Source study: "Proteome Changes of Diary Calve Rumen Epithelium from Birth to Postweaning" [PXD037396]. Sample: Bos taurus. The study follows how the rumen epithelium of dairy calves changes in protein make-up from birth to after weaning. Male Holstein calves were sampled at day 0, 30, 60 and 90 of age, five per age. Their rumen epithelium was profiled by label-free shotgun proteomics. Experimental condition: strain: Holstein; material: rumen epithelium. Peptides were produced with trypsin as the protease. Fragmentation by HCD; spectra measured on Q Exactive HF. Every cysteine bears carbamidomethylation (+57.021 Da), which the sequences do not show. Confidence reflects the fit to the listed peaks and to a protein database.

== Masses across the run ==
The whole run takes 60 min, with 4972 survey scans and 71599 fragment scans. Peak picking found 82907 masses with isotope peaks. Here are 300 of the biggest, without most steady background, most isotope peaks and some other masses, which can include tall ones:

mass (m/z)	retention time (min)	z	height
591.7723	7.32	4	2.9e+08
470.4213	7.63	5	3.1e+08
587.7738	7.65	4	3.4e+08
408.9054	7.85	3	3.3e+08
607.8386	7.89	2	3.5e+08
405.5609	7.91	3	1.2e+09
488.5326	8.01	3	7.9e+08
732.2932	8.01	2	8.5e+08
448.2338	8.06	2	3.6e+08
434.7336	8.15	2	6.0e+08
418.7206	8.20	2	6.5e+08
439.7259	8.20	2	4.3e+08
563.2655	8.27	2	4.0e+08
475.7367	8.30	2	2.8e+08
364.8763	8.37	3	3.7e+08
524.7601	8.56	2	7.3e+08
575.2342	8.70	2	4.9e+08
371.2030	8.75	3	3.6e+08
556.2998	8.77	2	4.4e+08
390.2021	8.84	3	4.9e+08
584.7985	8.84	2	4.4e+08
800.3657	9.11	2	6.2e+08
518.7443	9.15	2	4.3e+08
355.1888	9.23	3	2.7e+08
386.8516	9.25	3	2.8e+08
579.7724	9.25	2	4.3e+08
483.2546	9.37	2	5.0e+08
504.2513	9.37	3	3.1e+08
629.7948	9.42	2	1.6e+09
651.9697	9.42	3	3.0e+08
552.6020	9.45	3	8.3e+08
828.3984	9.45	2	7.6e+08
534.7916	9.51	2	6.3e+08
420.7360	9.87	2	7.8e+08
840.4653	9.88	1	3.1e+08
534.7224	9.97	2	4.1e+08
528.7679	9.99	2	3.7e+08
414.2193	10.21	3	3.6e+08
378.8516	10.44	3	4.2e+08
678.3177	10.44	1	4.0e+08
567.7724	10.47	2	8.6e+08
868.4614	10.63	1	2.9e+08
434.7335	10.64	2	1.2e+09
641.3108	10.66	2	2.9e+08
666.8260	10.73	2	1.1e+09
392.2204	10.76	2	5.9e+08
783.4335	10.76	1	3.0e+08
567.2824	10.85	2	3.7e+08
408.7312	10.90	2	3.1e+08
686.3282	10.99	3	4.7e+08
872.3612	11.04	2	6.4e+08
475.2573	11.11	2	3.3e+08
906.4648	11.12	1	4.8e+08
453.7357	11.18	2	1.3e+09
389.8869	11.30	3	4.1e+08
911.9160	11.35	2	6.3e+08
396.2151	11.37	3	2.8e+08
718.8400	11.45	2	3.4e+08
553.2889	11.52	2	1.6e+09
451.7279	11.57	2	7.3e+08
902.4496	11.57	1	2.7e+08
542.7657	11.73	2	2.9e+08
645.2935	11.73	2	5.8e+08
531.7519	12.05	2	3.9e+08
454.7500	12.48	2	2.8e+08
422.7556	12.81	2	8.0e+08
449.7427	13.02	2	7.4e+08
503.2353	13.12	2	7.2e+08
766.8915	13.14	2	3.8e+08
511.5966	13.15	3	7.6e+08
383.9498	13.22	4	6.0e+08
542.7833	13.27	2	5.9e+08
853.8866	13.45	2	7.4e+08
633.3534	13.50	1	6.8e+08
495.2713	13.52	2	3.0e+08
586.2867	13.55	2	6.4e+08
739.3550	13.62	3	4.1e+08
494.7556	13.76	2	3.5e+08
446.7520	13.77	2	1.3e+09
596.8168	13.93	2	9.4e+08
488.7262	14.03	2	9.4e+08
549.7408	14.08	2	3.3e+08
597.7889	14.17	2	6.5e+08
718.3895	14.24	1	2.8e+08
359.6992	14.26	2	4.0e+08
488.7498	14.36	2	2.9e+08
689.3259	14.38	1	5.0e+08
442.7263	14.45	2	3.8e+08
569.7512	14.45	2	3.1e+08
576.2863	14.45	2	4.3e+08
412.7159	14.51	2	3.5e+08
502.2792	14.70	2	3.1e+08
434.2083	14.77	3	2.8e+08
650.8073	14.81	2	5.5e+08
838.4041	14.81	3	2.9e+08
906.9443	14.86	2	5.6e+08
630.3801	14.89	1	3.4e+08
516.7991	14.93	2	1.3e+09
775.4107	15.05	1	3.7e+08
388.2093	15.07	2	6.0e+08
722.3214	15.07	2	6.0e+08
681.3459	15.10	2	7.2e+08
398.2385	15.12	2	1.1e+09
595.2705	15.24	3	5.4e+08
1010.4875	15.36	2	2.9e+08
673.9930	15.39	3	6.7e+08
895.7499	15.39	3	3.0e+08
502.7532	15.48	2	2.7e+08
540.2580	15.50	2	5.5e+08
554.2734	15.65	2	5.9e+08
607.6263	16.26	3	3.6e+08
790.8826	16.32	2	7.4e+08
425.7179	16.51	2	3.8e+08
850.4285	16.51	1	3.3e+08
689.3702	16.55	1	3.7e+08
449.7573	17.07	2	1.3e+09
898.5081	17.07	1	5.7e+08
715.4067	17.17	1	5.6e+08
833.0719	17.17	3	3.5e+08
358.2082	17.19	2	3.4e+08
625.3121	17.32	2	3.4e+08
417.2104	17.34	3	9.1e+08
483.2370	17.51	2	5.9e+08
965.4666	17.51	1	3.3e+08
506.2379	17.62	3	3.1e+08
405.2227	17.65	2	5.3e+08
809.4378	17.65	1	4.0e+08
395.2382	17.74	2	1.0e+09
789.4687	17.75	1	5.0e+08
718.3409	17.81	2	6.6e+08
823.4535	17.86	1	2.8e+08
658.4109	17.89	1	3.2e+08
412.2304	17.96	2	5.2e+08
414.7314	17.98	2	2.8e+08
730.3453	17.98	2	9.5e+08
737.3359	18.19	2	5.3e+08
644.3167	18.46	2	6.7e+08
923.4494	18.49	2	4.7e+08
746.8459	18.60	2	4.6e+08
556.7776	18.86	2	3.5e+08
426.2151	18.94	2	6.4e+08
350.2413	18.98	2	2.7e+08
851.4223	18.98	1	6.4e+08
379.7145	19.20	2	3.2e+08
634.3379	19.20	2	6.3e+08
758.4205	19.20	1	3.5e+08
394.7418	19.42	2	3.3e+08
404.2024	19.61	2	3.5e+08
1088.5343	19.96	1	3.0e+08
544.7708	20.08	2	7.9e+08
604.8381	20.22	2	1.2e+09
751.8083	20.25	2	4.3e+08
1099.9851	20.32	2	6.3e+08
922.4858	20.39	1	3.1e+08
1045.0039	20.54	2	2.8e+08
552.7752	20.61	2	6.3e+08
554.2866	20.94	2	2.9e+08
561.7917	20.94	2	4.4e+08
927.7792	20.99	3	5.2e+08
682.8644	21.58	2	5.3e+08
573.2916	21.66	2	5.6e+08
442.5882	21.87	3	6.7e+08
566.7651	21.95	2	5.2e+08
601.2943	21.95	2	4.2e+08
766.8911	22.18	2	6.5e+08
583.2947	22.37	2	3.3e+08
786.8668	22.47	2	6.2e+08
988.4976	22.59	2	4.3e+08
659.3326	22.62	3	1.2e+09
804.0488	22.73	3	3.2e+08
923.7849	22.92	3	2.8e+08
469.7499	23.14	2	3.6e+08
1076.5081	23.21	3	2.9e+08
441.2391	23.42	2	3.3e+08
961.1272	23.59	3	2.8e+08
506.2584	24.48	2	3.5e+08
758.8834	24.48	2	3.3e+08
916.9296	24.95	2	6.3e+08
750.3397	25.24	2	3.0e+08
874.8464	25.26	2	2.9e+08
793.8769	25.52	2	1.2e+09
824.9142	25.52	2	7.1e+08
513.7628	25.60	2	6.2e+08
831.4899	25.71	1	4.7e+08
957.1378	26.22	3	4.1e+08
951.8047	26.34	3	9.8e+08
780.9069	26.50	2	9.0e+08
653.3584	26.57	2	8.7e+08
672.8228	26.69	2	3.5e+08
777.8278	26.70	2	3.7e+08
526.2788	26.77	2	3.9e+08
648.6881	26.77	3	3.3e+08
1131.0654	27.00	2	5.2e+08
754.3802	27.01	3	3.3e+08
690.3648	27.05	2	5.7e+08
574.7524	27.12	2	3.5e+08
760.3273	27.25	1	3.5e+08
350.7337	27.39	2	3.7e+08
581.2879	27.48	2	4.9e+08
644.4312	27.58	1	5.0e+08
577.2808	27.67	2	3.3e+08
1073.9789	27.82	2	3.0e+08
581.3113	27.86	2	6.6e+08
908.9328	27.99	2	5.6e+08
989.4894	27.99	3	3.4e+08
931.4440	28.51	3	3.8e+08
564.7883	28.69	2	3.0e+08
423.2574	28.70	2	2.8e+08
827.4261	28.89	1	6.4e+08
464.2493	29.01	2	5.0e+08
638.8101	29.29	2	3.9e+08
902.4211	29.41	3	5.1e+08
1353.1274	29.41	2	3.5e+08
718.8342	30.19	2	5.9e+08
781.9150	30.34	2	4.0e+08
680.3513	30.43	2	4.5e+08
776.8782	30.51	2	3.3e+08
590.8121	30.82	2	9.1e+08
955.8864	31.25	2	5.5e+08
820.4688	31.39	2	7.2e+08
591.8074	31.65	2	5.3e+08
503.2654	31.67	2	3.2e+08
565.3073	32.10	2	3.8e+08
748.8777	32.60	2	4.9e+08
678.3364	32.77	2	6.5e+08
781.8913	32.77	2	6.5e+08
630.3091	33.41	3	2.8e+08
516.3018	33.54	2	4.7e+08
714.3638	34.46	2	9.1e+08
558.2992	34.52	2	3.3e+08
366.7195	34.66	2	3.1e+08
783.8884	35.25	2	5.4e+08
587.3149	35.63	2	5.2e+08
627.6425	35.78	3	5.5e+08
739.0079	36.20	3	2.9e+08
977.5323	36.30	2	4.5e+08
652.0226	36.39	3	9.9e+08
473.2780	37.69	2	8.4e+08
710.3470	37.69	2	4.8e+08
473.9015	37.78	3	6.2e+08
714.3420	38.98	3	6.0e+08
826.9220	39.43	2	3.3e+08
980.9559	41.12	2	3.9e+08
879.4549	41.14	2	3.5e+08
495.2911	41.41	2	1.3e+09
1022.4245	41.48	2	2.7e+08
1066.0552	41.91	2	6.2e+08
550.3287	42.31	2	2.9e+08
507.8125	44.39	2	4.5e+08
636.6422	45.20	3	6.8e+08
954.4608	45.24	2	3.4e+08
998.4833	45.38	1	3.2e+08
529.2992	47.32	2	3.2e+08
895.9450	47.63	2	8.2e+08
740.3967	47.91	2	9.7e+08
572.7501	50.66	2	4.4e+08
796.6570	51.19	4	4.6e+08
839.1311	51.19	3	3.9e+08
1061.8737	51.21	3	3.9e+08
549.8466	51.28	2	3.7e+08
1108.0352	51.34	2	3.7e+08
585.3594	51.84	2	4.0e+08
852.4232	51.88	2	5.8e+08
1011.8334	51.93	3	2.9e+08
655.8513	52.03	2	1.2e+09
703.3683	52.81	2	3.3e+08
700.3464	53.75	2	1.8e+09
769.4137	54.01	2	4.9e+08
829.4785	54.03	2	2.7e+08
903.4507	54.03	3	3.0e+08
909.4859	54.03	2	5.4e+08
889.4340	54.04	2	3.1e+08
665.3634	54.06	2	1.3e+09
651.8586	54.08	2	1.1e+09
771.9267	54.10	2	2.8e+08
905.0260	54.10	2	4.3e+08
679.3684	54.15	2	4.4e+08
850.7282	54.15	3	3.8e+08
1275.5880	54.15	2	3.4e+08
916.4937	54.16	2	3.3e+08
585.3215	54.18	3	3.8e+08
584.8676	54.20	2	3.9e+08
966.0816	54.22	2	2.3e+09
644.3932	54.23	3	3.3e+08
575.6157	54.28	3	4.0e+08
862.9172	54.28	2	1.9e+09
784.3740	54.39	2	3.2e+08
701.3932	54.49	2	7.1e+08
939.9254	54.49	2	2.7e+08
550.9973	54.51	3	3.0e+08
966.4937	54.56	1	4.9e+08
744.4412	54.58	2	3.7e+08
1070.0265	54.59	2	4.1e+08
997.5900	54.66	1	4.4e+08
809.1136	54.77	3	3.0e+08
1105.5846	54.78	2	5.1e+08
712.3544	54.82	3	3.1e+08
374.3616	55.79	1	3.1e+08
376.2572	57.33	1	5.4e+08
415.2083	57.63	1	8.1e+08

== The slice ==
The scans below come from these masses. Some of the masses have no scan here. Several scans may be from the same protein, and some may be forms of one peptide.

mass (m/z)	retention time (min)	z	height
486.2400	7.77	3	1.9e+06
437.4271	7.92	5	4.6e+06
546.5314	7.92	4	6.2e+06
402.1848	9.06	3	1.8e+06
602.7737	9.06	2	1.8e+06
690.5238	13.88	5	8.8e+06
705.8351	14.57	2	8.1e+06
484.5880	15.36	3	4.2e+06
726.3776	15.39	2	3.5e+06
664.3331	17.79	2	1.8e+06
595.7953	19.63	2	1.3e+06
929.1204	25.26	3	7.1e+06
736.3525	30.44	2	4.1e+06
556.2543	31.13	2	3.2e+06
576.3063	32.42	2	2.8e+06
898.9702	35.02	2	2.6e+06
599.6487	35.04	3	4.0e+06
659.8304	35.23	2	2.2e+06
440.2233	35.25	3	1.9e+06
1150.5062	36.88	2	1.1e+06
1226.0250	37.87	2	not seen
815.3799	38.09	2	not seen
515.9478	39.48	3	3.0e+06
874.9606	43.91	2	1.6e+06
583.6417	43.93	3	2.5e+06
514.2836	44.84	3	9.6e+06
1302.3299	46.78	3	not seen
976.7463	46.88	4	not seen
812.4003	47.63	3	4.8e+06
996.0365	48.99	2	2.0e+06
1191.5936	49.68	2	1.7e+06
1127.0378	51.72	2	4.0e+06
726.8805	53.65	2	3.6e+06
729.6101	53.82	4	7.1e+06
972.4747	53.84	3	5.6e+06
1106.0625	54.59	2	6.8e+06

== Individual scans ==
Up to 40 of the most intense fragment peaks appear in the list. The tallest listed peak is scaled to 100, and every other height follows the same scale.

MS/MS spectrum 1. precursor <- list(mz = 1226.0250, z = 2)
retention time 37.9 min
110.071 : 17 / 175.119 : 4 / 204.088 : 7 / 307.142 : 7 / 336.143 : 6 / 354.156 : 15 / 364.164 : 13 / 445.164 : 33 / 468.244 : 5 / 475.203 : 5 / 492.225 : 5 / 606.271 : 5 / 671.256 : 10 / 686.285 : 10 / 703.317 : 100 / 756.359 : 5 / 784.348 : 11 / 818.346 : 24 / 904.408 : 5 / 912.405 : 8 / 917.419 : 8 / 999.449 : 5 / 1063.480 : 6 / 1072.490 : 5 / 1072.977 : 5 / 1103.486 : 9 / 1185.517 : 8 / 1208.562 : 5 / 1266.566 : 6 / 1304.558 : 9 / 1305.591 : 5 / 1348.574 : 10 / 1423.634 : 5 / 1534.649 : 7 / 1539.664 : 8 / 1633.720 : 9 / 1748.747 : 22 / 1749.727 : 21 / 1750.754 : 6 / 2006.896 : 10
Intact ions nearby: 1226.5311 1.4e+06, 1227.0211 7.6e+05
Suggested sequence: FCHPELQSGEYWVDPNQGCK
Confidence in the match: 99%
Protein: Collagen type III alpha 1 chain (COL3A1, Q08E14)
Annotated peaks:
110.071: immonium H
307.142: y2
364.164: y3
445.164: b3
468.244: internal PELQ
475.203: y4-NH3
492.225: y4
606.271: y5
671.256: b5
686.285: y6-NH3
703.317: y6
784.348: b6
818.346: y7
912.405: b7
917.419: y8
999.449: b8
1063.480: y18-H2O 2+
1072.490: y18 2+
1072.977: b18 2+
1103.486: y9
1185.517: b10
1266.566: y10
1348.574: b11
1534.649: b12
1539.664: y13
1633.720: b13
1748.747: b14
2006.896: y17

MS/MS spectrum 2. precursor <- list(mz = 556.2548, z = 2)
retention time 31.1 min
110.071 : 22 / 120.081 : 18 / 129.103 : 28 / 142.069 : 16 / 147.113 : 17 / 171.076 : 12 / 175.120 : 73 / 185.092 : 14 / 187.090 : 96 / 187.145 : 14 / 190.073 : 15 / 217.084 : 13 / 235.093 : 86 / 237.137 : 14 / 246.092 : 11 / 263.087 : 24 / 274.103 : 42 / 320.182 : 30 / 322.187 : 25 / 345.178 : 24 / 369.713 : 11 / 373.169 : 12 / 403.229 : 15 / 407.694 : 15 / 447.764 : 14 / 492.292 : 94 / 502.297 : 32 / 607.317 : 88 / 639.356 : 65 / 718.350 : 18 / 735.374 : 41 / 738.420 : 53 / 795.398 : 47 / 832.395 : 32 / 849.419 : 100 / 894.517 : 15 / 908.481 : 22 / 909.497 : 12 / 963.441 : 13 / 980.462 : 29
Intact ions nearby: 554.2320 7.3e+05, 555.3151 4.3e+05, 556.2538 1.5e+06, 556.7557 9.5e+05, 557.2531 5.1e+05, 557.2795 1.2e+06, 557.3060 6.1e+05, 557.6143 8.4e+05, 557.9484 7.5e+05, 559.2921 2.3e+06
Suggested sequence: MMNQN[Deamidated]GLFR
Confidence in the match: 99%
Protein: Serpin family B member 12 (SERPINB12, E1BDF5)
Annotated peaks:
120.081: immonium F
175.120: y1
235.093: a2
246.092: internal MN
263.087: b2
322.187: y2
492.292: y4
607.317: y5
718.350: y6-NH3
735.374: y6
832.395: y7-NH3
849.419: y7
963.441: y8-NH3
980.462: y8

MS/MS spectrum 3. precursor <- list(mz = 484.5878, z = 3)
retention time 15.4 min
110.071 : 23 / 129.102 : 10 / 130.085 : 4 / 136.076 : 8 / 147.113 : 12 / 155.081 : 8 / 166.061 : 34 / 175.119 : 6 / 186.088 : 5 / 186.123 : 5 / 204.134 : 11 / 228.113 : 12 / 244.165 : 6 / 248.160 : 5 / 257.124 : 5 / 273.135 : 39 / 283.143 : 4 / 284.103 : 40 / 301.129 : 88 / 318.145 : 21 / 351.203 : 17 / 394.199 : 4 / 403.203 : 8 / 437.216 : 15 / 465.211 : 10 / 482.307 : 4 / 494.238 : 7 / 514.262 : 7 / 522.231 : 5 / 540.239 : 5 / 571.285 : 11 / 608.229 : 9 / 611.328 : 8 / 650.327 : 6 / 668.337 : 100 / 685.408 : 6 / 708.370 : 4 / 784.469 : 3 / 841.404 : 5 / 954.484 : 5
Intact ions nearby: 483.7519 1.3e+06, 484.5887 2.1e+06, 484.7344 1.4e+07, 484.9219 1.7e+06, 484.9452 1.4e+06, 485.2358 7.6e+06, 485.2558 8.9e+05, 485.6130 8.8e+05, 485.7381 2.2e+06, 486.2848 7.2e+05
Suggested sequence: AGGAAAVITEPEHTK
Confidence in the match: 90%
Protein: Protein RCC2 (RCC2, A6QL85)
Annotated peaks:
110.071: immonium H
129.102: y1-H2O
130.085: y1-NH3
147.113: y1
186.088: b3
248.160: y2
257.124: b4
514.262: y4
841.404: y7
954.484: y8

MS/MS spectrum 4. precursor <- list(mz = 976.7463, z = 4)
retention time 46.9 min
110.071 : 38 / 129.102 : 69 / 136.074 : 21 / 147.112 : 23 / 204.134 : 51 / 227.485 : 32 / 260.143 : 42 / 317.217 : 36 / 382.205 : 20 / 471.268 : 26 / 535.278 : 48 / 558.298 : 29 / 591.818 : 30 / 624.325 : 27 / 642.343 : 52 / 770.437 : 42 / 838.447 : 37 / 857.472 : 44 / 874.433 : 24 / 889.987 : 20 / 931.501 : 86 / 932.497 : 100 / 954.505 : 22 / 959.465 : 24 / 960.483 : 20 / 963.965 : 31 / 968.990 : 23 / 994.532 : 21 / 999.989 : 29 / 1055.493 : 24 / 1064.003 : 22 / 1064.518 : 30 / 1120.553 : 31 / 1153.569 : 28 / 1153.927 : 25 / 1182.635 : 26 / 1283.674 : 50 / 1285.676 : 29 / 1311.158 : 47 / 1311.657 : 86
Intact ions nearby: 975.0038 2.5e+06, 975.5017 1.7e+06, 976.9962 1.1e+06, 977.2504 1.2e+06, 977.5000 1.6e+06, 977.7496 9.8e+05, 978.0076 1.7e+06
Suggested sequence: VSMKPEFLHLTPGVQLEAGGDNLGQQYHSPQEVIGK
Confidence in the match: 90%
Protein: Uridine 5'-monophosphate synthase (UMPS, P31754)
Annotated peaks:
110.071: immonium H
129.102: y1-H2O
136.074: immonium Y
147.112: y1
204.134: y2
260.143: internal MK
317.217: y3
382.205: internal PGVQ
535.278: b9 2+
591.818: b10 2+
642.343: b11 2+
770.437: y7
857.472: y8
874.433: y25 3+
932.497: b8
963.965: y18 2+
994.532: y9
1055.493: y20-NH3 2+
1064.003: y20 2+
1120.553: y21 2+
1153.569: y32 3+
1182.635: b10
1283.674: b11
1311.158: y25 2+
1311.657: y25 2+ iso1

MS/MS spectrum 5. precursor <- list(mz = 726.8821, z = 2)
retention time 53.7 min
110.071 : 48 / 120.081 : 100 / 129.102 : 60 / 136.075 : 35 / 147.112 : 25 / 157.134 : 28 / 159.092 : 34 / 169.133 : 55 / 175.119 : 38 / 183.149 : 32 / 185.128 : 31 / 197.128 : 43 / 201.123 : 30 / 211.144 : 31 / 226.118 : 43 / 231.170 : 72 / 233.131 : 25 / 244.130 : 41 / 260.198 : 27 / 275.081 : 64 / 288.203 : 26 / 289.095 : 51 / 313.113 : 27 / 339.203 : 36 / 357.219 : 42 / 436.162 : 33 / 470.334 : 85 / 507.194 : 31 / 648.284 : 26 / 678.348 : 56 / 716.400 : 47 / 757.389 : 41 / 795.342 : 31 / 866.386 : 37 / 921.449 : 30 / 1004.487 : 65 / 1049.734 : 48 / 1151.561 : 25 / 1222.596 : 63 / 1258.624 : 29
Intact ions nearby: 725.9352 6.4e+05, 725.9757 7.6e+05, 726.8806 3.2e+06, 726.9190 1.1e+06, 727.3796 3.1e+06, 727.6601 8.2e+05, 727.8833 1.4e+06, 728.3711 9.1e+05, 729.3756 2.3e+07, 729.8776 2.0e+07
Suggested sequence: DKLPYVCQFAIV
Confidence in the match: 99%
Protein: Tetranectin (CLEC3B, Q2KIS7)
Annotated peaks:
120.081: immonium F
136.075: immonium Y
226.118: b2-H2O
231.170: y2
244.130: b2
339.203: b3-H2O
357.219: b3
648.284: internal PYVCQ
716.400: b6
1004.487: b8
1151.561: b9
1222.596: b10

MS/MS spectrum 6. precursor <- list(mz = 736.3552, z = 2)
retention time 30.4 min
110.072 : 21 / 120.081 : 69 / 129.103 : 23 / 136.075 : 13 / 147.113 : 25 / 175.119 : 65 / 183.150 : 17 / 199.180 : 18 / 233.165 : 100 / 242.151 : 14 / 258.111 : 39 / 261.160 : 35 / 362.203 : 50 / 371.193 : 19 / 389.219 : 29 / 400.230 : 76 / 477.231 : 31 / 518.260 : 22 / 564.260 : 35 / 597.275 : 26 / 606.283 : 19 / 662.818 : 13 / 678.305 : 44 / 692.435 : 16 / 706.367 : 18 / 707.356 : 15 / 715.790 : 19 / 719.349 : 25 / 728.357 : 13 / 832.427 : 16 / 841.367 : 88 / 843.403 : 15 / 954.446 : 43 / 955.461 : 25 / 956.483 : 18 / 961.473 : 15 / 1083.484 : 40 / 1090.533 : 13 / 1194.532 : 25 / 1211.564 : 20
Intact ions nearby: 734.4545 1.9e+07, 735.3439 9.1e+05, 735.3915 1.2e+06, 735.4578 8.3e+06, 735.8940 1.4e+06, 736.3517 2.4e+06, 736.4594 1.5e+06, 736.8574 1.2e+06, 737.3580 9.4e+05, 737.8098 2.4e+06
Suggested sequence: FPEHELGFDPQR
Confidence in the match: 99%
Protein: Hypoxia up-regulated protein 1 (HYOU1, A0A3Q1MJM1)
Annotated peaks:
110.072: immonium H
120.081: immonium F
175.119: y1
400.230: y3
662.818: y11 2+
719.349: y6
832.427: y7
961.473: y8

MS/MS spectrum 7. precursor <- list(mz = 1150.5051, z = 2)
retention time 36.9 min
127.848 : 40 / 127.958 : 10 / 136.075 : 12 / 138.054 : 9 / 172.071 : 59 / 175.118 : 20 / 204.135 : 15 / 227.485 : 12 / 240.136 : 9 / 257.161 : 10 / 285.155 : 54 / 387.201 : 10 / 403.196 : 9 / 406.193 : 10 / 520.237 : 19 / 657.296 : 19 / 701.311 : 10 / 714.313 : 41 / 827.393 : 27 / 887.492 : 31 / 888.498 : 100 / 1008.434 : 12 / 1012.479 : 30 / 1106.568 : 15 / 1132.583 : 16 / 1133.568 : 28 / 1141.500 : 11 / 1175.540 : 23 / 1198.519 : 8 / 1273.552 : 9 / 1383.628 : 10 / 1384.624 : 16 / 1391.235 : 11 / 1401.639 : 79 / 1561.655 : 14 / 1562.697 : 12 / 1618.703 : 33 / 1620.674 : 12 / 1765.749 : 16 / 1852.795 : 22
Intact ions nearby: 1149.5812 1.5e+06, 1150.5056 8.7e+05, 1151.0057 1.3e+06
Suggested sequence: GNLYSFGCPEYGQLGHNSDGK
Confidence in the match: 99%
Protein: Protein RCC2 (RCC2, A6QL85)
Annotated peaks:
136.075: immonium Y
172.071: b2
204.135: y2
257.161: a3
285.155: b3
406.193: y4
520.237: y5
657.296: y6
701.311: y13 2+
714.313: y7
827.393: y8
1008.434: y18 2+
1012.479: y10
1141.500: precursor-H2O 2+
1175.540: y11
1383.628: y13-H2O
1384.624: y13-NH3
1401.639: y13
1561.655: y14
1618.703: y15
1765.749: y16
1852.795: y17

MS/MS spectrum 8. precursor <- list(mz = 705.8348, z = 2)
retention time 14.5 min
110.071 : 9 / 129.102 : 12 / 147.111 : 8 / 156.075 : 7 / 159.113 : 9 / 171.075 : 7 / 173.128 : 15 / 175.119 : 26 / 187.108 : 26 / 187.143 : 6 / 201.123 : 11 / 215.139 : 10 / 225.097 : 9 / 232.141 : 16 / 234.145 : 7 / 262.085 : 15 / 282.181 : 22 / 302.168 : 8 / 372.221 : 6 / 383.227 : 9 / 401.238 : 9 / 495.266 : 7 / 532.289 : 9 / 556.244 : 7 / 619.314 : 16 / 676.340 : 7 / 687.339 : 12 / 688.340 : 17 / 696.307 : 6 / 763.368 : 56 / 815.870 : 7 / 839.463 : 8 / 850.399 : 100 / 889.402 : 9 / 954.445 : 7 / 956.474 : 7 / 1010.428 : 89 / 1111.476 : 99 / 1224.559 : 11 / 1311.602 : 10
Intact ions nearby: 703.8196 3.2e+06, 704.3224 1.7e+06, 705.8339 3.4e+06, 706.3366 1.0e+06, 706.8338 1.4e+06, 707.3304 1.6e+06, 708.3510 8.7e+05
Suggested sequence: VSITCSGSSSNVGR
Confidence in the match: 99%
Protein: a variant or close relative of IGL@ protein (IGL@, Q3T101)
Annotated peaks:
159.113: a2
173.128: internal SI-CO
175.119: y1
187.108: b2
187.143: internal IT-CO
201.123: internal SI
215.139: internal IT
232.141: y2
262.085: internal TC
282.181: b3-H2O
302.168: internal SIT
383.227: b4-H2O
401.238: b4
556.244: y11 2+
619.314: y6
688.340: y7-H2O
763.368: y8
850.399: y9
1010.428: y10
1111.476: y11
1224.559: y12
1311.602: y13

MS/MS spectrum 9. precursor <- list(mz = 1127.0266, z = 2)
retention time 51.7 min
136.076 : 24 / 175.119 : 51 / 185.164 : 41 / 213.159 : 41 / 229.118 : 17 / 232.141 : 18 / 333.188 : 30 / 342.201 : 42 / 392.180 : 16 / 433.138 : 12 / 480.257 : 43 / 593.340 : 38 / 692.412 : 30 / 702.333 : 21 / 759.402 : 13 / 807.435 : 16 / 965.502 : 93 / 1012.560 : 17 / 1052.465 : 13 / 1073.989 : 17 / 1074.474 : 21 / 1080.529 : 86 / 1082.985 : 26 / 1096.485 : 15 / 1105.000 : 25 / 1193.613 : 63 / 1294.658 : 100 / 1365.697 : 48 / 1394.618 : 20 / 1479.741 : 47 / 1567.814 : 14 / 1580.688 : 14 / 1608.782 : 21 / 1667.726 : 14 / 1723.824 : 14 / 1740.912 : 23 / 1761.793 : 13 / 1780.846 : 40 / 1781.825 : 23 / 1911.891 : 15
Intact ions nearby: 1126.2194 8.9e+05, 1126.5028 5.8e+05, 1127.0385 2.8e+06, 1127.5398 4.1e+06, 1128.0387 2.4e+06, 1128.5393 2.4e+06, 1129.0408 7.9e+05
Suggested sequence: IVEMGDENATLDGTDVLFTGR
Confidence in the match: 90%
Protein: Putative hydrolase DDAH2 (DDAH2, Q3SX44)
Annotated peaks:
175.119: y1
185.164: a2
213.159: b2
229.118: internal VE
232.141: y2
333.188: y3
342.201: b3
433.138: internal EMGD
480.257: y4
593.340: y5
692.412: y6
807.435: y7
965.502: y9
1080.529: y10
1193.613: y11
1294.658: y12
1365.697: y13
1479.741: y14
1608.782: y15
1723.824: y16
1780.846: y17

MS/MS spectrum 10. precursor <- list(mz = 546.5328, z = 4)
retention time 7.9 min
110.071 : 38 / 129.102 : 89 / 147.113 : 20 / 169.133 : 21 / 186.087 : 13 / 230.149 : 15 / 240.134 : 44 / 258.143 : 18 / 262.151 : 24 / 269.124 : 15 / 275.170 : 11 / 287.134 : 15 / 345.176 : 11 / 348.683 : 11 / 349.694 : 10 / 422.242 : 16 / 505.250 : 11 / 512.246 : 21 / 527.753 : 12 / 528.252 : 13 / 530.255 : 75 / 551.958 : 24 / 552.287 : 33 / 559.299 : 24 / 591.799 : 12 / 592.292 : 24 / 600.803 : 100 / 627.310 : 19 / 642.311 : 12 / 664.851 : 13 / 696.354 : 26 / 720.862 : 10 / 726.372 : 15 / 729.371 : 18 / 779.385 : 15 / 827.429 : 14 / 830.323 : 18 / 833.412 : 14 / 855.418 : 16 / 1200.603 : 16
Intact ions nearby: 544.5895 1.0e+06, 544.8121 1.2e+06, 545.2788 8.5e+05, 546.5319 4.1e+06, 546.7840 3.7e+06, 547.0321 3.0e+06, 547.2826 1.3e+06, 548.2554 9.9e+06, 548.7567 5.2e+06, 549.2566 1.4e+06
Suggested sequence: GGATKDPVEKPGNVHHHFQK
Confidence in the match: 99%
Protein: Serpin domain-containing protein (LOC519132, E1B8B5)
Annotated peaks:
110.071: immonium H
129.102: y1-H2O
147.113: y1
186.087: b3
230.149: internal TK
258.143: y2-NH3
269.124: b4-H2O
275.170: y2
287.134: b4
345.176: internal TKD
348.683: y5 2+
422.242: y3
505.250: internal PGNVH
512.246: b6-H2O
530.255: b6
551.958: y14 3+
559.299: y4
592.292: y10-NH3 2+
600.803: y10 2+
627.310: b7
642.311: internal PGNVHH
664.851: y11 2+
696.354: y5
720.862: y12-NH3 2+
726.372: b8
729.371: y12 2+
827.429: y14 2+
833.412: y6
855.418: b9
1200.603: y10

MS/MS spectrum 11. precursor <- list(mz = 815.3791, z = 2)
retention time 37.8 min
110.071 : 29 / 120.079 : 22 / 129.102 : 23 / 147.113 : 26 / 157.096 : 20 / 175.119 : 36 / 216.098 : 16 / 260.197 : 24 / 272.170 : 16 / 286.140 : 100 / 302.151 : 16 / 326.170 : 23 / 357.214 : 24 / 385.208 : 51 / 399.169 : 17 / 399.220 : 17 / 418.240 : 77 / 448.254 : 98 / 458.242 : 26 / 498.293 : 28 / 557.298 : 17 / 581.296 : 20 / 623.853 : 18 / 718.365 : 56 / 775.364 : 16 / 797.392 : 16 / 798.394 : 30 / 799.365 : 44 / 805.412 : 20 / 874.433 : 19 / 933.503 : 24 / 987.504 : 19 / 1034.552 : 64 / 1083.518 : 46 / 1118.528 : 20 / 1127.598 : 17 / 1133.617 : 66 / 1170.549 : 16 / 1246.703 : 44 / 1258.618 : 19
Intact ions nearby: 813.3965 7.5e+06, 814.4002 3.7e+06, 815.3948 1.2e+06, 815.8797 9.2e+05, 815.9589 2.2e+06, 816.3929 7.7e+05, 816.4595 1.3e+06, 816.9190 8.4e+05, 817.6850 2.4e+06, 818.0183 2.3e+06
Suggested sequence: [Acetyl]-TTNTSPMHPYWPR
Confidence in the match: 99%
Protein: EBP cholestenol delta-isomerase (EBP, A0AAA9SXN0)
Annotated peaks:
110.071: immonium H
175.119: y1
272.170: y2
718.365: y5
1083.518: y8
1170.549: y9

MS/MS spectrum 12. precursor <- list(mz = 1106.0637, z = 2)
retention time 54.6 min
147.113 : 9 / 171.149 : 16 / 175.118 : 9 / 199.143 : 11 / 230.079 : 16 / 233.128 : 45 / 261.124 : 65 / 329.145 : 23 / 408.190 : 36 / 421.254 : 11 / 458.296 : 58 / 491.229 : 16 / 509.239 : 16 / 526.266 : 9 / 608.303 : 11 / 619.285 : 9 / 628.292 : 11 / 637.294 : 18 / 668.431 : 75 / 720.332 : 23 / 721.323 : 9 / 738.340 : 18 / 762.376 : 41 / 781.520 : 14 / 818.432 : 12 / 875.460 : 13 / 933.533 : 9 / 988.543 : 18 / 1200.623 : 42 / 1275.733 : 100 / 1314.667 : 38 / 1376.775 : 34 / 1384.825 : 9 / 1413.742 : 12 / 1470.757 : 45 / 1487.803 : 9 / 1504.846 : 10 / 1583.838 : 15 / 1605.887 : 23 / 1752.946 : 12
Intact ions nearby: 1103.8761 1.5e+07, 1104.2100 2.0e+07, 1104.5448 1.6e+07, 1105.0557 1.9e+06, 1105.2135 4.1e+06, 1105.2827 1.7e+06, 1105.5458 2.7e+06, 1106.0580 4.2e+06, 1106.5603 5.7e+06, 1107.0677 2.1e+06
Suggested sequence: NDVLDALGVNPDLLPEDFVR
Confidence in the match: 99%
Protein: SUMO-activating enzyme subunit 1 (SAE1, A2VE14)
Annotated peaks:
175.118: y1
230.079: b2
329.145: b3
421.254: y3
628.292: b6
762.376: y6
875.460: y7
988.543: y8
1200.623: y10
1314.667: y11
1413.742: y12
1470.757: y13
1583.838: y14
Likely interfering peptide: VVPYFTQTPYSFLPLPTIK/2 at m/z 1106.11, with y1 147.113, b2 199.143, y4 458.296, y6 668.431, y7 781.520, y11 1275.733, y12 1376.775, y13 1504.846, y14 1605.887, y15 1752.946

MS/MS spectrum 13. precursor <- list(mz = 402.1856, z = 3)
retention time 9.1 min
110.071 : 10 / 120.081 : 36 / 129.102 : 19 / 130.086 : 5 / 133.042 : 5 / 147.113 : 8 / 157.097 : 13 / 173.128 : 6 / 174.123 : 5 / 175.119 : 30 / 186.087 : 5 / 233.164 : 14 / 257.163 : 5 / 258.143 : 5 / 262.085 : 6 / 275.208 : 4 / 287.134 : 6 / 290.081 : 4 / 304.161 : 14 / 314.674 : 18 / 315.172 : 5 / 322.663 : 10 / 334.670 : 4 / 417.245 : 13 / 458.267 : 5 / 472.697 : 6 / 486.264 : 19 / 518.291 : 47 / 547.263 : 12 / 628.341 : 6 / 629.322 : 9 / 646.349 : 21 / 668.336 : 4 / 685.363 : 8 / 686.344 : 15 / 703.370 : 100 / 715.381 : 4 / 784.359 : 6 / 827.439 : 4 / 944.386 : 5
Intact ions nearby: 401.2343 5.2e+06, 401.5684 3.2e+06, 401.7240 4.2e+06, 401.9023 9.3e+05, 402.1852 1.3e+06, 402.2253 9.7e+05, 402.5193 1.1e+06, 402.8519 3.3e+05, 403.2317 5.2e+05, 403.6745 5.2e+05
Suggested sequence: FICEQDHQK
Confidence in the match: 90%
Protein: Heat shock protein 105 kDa (HSPH1, Q0IIM3)
Annotated peaks:
110.071: immonium H
120.081: immonium F
129.102: y1-H2O
130.086: y1-NH3
133.042: immonium C(cam)
147.113: y1
233.164: a2
257.163: y2-H2O
258.143: y2-NH3
472.697: y7 2+
784.359: y6
944.386: y7
Likely interfering peptide: VGQTIER/2 at m/z 401.72, with b2 157.097, y1 175.119, y2 304.161, y3 417.245, y4 518.291, y5 646.349, y6 703.370

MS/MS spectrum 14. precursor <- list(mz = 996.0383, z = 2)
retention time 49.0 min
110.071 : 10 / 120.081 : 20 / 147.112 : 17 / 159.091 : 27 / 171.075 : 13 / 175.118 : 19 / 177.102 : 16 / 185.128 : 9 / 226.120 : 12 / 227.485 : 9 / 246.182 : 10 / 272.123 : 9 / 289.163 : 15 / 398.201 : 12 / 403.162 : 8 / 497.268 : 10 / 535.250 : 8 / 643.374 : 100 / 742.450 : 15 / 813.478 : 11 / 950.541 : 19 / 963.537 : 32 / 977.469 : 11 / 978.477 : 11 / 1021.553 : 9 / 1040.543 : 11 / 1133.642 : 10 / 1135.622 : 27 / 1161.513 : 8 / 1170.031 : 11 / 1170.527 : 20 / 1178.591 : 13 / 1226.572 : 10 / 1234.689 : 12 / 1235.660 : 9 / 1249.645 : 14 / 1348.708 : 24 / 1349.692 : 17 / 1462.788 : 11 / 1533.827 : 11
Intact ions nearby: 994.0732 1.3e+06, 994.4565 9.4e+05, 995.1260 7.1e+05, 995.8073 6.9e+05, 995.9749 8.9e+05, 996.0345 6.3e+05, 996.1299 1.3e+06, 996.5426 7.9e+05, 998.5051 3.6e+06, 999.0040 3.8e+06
Suggested sequence: IASWADLVNAHAVPGSGVVK
Confidence in the match: 99%
Protein: Uridine 5'-monophosphate synthase (UMPS, P31754)
Annotated peaks:
110.071: immonium H
147.112: y1
159.091: immonium W
185.128: b2
246.182: y2
398.201: internal PGSGV
497.268: internal PGSGVV
643.374: y7
742.450: y8
813.478: y9
950.541: y10
1135.622: y12
1178.591: b11
1234.689: y13
1249.645: b12
1348.708: b13
1462.788: y15
1533.827: y16

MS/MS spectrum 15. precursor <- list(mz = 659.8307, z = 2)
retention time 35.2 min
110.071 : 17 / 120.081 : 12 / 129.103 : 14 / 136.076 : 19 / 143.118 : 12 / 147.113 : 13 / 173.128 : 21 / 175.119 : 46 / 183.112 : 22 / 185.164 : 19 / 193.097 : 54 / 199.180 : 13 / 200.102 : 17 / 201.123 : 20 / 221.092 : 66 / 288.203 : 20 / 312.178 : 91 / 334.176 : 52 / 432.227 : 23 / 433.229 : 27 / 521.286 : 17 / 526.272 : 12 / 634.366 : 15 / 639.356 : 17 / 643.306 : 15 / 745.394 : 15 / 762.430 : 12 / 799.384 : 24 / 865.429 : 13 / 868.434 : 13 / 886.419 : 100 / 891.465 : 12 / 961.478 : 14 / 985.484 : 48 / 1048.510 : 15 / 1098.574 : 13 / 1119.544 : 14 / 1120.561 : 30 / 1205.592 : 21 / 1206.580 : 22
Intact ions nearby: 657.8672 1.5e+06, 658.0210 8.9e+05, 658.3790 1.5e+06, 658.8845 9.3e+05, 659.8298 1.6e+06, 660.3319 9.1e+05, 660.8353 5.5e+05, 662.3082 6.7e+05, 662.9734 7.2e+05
Suggested sequence: GYLVSCLVDHR
Confidence in the match: 99%
Protein: Golgi apparatus protein 1 (GLG1, A0AAA9SE43)
Annotated peaks:
110.071: immonium H
136.076: immonium Y
175.119: y1
193.097: a2
221.092: b2
312.178: y2
334.176: b3
526.272: y4
639.356: y5
799.384: y6
886.419: y7
985.484: y8
1098.574: y9

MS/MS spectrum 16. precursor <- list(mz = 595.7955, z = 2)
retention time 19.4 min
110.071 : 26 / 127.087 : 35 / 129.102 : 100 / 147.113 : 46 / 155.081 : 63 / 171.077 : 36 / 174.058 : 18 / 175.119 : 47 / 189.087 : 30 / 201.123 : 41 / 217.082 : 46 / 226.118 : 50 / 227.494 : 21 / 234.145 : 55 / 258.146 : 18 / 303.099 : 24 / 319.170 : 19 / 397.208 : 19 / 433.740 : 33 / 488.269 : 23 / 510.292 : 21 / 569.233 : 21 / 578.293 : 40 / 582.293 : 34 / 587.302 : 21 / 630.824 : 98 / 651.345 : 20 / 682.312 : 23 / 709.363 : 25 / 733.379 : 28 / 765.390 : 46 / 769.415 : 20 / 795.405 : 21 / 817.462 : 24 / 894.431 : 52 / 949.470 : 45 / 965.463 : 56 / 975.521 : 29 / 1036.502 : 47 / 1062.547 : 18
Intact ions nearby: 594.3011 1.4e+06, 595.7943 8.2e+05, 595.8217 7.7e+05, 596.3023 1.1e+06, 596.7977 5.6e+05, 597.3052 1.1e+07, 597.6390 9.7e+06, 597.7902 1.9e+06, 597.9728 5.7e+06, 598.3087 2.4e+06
Suggested sequence: GPAAENAEYLR
Confidence in the match: 99%
Protein: Receptor protein-tyrosine kinase (EGFR, A0A3Q1MHB0)
Annotated peaks:
127.087: a2
155.081: b2
175.119: y1
226.118: b3
651.345: y5
765.390: y6
894.431: y7
965.463: y8
1036.502: y9

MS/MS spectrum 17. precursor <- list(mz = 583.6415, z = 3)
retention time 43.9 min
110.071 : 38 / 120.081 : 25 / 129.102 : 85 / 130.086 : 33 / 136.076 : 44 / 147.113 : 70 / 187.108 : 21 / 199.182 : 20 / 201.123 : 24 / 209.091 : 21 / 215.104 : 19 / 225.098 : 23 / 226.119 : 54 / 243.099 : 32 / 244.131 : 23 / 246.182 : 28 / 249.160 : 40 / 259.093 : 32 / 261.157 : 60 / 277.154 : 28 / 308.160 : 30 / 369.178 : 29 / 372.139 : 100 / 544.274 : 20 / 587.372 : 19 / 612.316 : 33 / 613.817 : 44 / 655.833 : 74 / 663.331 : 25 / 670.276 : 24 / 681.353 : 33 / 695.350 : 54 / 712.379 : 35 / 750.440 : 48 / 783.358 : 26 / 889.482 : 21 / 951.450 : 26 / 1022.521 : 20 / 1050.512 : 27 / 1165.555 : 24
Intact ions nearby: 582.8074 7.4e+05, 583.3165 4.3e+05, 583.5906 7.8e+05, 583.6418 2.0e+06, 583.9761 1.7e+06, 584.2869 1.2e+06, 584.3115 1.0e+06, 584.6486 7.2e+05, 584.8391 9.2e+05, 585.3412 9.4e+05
Suggested sequence: [Gln->pyro-Glu]-QTLLSHYRPFYVNK
Confidence in the match: 99%
Protein: Tripartite motif-containing protein 29 (TRIM29, A0A3Q1MGC2)
Annotated peaks:
110.071: immonium H
120.081: immonium F
129.102: y1-H2O
130.086: y1-NH3
136.076: immonium Y
147.113: y1
244.131: y2-NH3
261.157: y2
308.160: b3-H2O
612.316: y9 2+
613.817: b10 2+
655.833: y10 2+
695.350: b11 2+
712.379: y11 2+

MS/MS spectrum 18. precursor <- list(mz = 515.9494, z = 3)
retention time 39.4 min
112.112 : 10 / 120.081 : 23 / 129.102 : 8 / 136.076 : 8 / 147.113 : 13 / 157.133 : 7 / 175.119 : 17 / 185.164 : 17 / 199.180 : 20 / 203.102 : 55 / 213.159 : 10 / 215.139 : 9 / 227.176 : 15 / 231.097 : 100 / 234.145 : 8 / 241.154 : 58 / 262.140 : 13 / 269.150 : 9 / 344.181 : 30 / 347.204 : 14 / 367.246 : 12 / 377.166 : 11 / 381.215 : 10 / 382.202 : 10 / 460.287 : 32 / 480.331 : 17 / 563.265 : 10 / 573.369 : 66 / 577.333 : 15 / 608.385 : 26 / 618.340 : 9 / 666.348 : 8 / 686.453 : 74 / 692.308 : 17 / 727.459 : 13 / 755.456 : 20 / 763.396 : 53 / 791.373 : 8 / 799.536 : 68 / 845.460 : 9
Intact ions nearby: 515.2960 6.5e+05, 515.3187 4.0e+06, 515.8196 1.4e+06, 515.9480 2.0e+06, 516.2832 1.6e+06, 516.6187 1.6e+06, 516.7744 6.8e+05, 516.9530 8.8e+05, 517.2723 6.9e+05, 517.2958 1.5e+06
Suggested sequence: RPIIQFVESVDDK
Confidence in the match: 99%
Protein: Tripartite motif-containing protein 29 (TRIM29, A0A3Q1MGC2)
Annotated peaks:
120.081: immonium F
129.102: y1-H2O
147.113: y1
175.119: b3-H2O 2+
262.140: y2
367.246: b3
377.166: y3
480.331: b4
563.265: y5
608.385: b5
692.308: y6
727.459: a6
755.456: b6
791.373: y7
Likely interfering peptide: TEIIILATR/2 at m/z 515.32, with b2 231.097, b3 344.181, y3 347.204, y4 460.287, y5 573.369, y6 686.453, y7 799.536

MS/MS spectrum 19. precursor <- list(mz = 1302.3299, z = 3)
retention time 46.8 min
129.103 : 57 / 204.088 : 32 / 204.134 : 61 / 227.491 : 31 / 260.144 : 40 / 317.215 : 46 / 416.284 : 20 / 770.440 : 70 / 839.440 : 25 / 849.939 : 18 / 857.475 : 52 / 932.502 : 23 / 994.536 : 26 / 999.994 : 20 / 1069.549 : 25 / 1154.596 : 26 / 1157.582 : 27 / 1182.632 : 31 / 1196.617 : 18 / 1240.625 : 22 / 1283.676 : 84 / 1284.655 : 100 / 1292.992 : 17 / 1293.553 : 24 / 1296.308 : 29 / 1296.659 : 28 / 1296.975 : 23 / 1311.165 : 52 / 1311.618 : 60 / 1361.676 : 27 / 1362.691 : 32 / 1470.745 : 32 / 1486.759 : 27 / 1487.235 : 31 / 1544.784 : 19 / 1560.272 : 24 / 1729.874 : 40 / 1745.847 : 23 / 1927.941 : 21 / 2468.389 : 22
Suggested sequence: VSMKPEFLHLTPGVQLEAGGDNLGQQYHSPQEVIGK picked at isotope +1
Confidence in the match: 90%
Protein: Uridine 5'-monophosphate synthase (UMPS, P31754)
Annotated peaks:
129.103: y1-H2O
204.134: y2
260.144: internal MK
317.215: y3
416.284: y4
770.440: y7
857.475: y8
932.502: b8
994.536: y9
1069.549: b9
1157.582: y10
1182.632: b10
1283.676: b11
1296.308: precursor-NH3 3+
1311.165: y25 2+
1361.676: y26 2+
1470.745: y13
1486.759: y28 2+
1729.874: y32 2+

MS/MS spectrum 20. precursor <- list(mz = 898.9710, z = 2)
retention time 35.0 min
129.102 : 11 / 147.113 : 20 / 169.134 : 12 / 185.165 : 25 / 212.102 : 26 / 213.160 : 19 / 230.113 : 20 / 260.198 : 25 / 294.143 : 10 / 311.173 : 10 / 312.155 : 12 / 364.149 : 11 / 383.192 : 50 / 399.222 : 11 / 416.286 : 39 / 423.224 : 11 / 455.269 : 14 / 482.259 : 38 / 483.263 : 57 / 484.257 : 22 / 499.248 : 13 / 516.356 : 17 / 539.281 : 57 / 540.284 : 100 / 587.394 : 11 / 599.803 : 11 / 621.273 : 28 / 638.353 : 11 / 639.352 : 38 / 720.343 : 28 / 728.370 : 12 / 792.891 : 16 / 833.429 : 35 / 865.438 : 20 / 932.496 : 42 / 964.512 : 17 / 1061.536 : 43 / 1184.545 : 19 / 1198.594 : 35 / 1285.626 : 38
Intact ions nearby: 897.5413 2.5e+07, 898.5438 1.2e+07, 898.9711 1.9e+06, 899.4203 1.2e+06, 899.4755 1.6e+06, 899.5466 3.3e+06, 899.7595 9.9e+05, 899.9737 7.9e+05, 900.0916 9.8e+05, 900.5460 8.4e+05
Suggested sequence: LVEGLSHEVIVSAACGR
Confidence in the match: 99%
Protein: Protein RCC2 (RCC2, A6QL85)
Annotated peaks:
185.165: a2
212.102: internal SAA-H2O
213.160: b2
230.113: internal SAA
399.222: b4
599.803: y11 2+
621.273: y6
720.343: y7
728.370: y14 2+
792.891: y15 2+
833.429: y8
865.438: b8
932.496: y9
964.512: b9
1061.536: y10
1198.594: y11
1285.626: y12

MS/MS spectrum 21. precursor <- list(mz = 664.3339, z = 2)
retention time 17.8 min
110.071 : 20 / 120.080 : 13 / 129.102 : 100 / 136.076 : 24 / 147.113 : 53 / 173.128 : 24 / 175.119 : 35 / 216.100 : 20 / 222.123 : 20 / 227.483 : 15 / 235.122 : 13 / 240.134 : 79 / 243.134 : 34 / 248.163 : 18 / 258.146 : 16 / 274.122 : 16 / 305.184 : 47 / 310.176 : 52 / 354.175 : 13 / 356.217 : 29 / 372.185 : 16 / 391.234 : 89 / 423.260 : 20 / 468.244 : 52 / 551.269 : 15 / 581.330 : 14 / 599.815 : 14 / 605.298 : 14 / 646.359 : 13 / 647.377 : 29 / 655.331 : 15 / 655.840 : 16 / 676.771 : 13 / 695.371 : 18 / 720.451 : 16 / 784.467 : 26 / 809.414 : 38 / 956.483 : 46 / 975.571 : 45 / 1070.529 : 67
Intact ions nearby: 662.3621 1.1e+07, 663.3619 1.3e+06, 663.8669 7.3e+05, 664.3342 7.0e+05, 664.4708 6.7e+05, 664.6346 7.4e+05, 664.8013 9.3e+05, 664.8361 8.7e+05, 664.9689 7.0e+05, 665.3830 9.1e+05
Suggested sequence: EKNFNNLYGTK
Confidence in the match: 99%
Protein: Tripartite motif-containing protein 29 (TRIM29, A0A3Q1MGC2)
Annotated peaks:
120.080: immonium F
129.102: y1-H2O
136.076: immonium Y
147.113: y1
240.134: b2-H2O
248.163: y2
258.146: b2
305.184: y3
354.175: b3-H2O
372.185: b3
468.244: y4
581.330: y5
599.815: y10 2+
655.331: precursor-H2O 2+
695.371: y6
809.414: y7
956.483: y8
1070.529: y9

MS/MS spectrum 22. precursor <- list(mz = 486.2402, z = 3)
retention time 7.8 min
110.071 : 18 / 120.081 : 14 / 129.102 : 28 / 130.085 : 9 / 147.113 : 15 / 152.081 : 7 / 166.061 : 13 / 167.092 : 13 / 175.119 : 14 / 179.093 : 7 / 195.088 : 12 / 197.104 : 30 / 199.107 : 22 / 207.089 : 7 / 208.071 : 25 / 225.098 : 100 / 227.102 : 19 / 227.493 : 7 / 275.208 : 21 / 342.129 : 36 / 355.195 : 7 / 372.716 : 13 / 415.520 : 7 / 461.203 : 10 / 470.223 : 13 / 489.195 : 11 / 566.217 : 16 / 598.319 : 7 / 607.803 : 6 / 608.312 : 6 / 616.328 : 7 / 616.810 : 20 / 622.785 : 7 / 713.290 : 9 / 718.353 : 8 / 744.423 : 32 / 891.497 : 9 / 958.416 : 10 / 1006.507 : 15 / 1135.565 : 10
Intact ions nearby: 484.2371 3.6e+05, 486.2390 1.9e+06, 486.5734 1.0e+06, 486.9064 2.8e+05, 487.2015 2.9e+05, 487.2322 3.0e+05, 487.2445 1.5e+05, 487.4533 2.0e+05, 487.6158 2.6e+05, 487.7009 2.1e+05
Suggested sequence: SHPEDFPEKDKK
Confidence in the match: 99%
Protein: NADH dehydrogenase [ubiquinone] 1 subunit C2 (NDUFC2, Q02827)
Annotated peaks:
110.071: immonium H
120.081: immonium F
129.102: y1-H2O
130.085: y1-NH3
147.113: y1
197.104: a2
199.107: internal PE-CO
207.089: b2-H2O
225.098: b2
227.102: internal PE
275.208: y2
342.129: internal PED
355.195: internal PEK
372.716: y6 2+
470.223: internal PEKD
489.195: internal PEDF
566.217: b5
598.319: internal PEKDK
607.803: y10-H2O 2+
616.810: y10 2+
713.290: b6
744.423: y6
891.497: y7
1006.507: y8
1135.565: y9

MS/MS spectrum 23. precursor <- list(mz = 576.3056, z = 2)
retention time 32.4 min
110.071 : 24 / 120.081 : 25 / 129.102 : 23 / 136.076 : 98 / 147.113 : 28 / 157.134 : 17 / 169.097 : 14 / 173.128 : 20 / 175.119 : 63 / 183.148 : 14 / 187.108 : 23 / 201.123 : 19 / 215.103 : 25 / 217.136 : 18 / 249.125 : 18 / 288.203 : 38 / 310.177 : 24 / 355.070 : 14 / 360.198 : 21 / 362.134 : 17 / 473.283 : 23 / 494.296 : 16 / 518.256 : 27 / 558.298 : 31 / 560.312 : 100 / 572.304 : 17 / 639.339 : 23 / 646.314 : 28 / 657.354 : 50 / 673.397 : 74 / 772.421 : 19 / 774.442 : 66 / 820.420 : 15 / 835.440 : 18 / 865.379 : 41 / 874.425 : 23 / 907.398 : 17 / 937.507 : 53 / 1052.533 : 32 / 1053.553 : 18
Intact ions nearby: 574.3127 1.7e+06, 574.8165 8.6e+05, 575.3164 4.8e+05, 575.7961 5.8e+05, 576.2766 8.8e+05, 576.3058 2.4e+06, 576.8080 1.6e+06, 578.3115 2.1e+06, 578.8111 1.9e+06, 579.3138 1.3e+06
Suggested sequence: VDYTLSIANR
Confidence in the match: 99%
Protein: Serpin family B member 12 (SERPINB12, E1BDF5)
Annotated peaks:
136.076: immonium Y
173.128: internal LS-CO
175.119: y1
187.108: a2
201.123: internal LS
215.103: b2
360.198: y3
473.283: y4
518.256: y9-NH3 2+
560.312: y5
673.397: y6
774.442: y7
937.507: y8
1052.533: y9

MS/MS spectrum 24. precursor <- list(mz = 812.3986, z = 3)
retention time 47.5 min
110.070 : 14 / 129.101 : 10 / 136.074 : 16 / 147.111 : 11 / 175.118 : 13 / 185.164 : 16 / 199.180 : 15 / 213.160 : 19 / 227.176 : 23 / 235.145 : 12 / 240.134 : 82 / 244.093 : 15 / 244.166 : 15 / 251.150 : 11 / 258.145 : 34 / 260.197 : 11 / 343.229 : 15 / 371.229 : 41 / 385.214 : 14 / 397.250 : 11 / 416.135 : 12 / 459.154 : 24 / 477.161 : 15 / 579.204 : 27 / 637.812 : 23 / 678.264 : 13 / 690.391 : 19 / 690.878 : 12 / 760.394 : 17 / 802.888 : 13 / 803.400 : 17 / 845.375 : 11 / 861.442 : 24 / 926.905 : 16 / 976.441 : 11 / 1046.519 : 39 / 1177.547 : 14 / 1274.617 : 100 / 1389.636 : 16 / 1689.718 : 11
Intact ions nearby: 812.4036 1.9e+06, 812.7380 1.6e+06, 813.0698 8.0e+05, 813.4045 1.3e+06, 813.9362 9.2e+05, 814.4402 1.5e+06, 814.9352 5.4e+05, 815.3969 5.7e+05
Suggested sequence: ASVLIVYGDQDPMGQTSFEHLK
Confidence in the match: 99%
Protein: Putative protein-lysine deacylase ABHD14B (ABHD14B, A7YY28)
Annotated peaks:
110.070: immonium H
129.101: y1-H2O
136.074: immonium Y
147.111: y1
185.164: internal VL-CO
199.180: internal LI-CO
213.160: internal VL
227.176: internal LI
240.134: b3-H2O
244.093: internal DQ
251.150: internal HL
258.145: b3
260.197: y2
343.229: a4
371.229: b4
397.250: y3
637.812: y11 2+
760.394: y6
845.375: y15 2+
861.442: y7
926.905: y16 2+
976.441: y17 2+
1046.519: y9
1177.547: y10
1274.617: y11
1389.636: y12
1689.718: y15

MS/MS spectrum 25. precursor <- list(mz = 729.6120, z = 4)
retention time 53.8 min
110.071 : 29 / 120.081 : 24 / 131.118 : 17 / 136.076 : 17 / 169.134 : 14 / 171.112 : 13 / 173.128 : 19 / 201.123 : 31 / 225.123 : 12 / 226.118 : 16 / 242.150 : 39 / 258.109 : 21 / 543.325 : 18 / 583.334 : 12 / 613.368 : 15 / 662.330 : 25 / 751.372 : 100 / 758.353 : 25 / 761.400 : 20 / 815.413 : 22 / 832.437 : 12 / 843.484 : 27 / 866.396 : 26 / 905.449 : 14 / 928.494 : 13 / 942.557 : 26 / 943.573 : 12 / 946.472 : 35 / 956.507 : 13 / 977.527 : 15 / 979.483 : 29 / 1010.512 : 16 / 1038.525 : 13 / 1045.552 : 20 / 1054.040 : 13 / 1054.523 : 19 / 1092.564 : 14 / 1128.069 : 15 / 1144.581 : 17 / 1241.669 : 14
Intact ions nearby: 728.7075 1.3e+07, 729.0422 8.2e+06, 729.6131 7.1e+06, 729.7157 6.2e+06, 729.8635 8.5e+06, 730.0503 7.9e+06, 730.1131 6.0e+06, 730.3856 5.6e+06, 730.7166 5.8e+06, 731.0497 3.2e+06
Suggested sequence: IQADAYFSPIHSQLDHLLDPSSFTGR
Confidence in the match: 90%
Protein: Adenylosuccinate lyase (ADSL, A3KN12)
Annotated peaks:
110.071: immonium H
120.081: immonium F
136.076: immonium Y
225.123: b2-NH3
242.150: b2
258.109: internal ADA
751.372: y7
866.396: y8
905.449: y16 2+
979.483: y9
1010.512: y18 2+
1054.040: y19 2+
1092.564: y10

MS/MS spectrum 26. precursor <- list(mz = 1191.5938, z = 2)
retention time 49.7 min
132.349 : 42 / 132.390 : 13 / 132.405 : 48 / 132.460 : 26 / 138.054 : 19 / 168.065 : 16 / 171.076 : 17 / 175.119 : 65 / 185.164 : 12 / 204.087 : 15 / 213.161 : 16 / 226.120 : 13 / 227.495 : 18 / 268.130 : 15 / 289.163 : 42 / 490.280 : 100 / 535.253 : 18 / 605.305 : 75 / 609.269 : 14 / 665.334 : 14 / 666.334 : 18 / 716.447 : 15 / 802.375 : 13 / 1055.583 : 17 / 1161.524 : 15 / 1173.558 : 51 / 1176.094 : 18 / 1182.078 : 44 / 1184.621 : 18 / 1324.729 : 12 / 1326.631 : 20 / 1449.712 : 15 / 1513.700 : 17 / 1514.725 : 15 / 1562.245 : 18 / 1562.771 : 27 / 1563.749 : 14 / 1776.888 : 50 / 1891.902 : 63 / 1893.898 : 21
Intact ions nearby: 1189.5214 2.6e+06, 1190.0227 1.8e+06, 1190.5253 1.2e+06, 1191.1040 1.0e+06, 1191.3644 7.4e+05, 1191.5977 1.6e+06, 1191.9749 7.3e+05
Suggested sequence: VLVSLSAGGRDESNYLDDALMR picked at isotope +1
Confidence in the match: 90%
Protein: Annexin A4 (ANXA4, P13214)
Annotated peaks:
175.119: y1
185.164: a2
213.161: b2
490.280: y4
605.305: y5
1055.583: b11
1182.078: precursor-H2O 2+
1184.621: b12
1776.888: b17
1891.902: b18

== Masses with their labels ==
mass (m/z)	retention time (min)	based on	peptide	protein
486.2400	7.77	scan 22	SHPEDFPEKDKK	NDUFC2
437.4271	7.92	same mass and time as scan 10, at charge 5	GGATKDPVEKPGNVHHHFQK	Serpin domain-containing protein (E1B8B5)
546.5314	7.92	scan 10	GGATKDPVEKPGNVHHHFQK	Serpin domain-containing protein (E1B8B5)
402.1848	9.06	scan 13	FICEQDHQK	HSPH1
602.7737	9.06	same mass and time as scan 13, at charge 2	FICEQDHQK	HSPH1
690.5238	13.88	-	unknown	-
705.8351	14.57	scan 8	VSITCSGSSSNVGR	a variant or close relative of IGL@
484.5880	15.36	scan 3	AGGAAAVITEPEHTK	RCC2
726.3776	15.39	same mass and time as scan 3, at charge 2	AGGAAAVITEPEHTK	RCC2
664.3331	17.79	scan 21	EKNFNNLYGTK	TRIM29
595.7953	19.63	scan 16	GPAAENAEYLR	EGFR
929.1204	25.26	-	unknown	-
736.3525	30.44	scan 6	FPEHELGFDPQR	HYOU1
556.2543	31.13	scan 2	MMNQN[Deamidated]GLFR	SERPINB12
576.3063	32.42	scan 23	VDYTLSIANR	SERPINB12
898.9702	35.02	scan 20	LVEGLSHEVIVSAACGR	RCC2
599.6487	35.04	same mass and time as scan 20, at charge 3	LVEGLSHEVIVSAACGR	RCC2
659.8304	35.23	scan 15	GYLVSCLVDHR	GLG1
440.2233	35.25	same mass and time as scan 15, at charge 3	GYLVSCLVDHR	GLG1
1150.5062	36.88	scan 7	GNLYSFGCPEYGQLGHNSDGK	RCC2
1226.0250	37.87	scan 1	FCHPELQSGEYWVDPNQGCK	COL3A1
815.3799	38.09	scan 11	[Acetyl]-TTNTSPMHPYWPR	EBP
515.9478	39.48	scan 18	RPIIQFVESVDDK	TRIM29
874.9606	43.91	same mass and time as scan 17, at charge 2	[Gln->pyro-Glu]-QTLLSHYRPFYVNK	TRIM29
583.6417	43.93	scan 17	[Gln->pyro-Glu]-QTLLSHYRPFYVNK	TRIM29
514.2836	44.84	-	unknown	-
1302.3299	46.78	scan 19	VSMKPEFLHLTPGVQLEAGGDNLGQQYHSPQEVIGK picked at isotope +1	UMPS
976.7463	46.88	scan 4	VSMKPEFLHLTPGVQLEAGGDNLGQQYHSPQEVIGK	UMPS
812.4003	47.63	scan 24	ASVLIVYGDQDPMGQTSFEHLK	ABHD14B
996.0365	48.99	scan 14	IASWADLVNAHAVPGSGVVK	UMPS
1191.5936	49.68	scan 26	VLVSLSAGGRDESNYLDDALMR picked at isotope +1	ANXA4
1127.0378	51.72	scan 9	IVEMGDENATLDGTDVLFTGR	DDAH2
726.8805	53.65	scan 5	DKLPYVCQFAIV	CLEC3B
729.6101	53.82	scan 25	IQADAYFSPIHSQLDHLLDPSSFTGR	ADSL
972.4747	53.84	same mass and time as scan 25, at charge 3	IQADAYFSPIHSQLDHLLDPSSFTGR	ADSL
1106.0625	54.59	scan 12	NDVLDALGVNPDLLPEDFVR	SAE1

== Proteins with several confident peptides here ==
- Scans 2 and 23: 2 peptides of Serpin family B member 12 (SERPINB12, E1BDF5). These scans cover residues 128-137 and 243-251 of its 425 residues.
- Scans 3, 7 and 20: 3 peptides of Protein RCC2 (RCC2, A6QL85). These scans cover residues 76-90, 193-209 and 271-291 of its 520 residues.
- Scans 4, 14 and 19: 2 peptides of Uridine 5'-monophosphate synthase (UMPS, P31754). These scans cover residues 333-352 and 406-441 of its 480 residues.
- Scans 17, 18 and 21: 3 peptides of Tripartite motif-containing protein 29 (TRIM29, A0A3Q1MGC2). These scans cover residues 77-89, 496-506 and 594-607 of its 617 residues.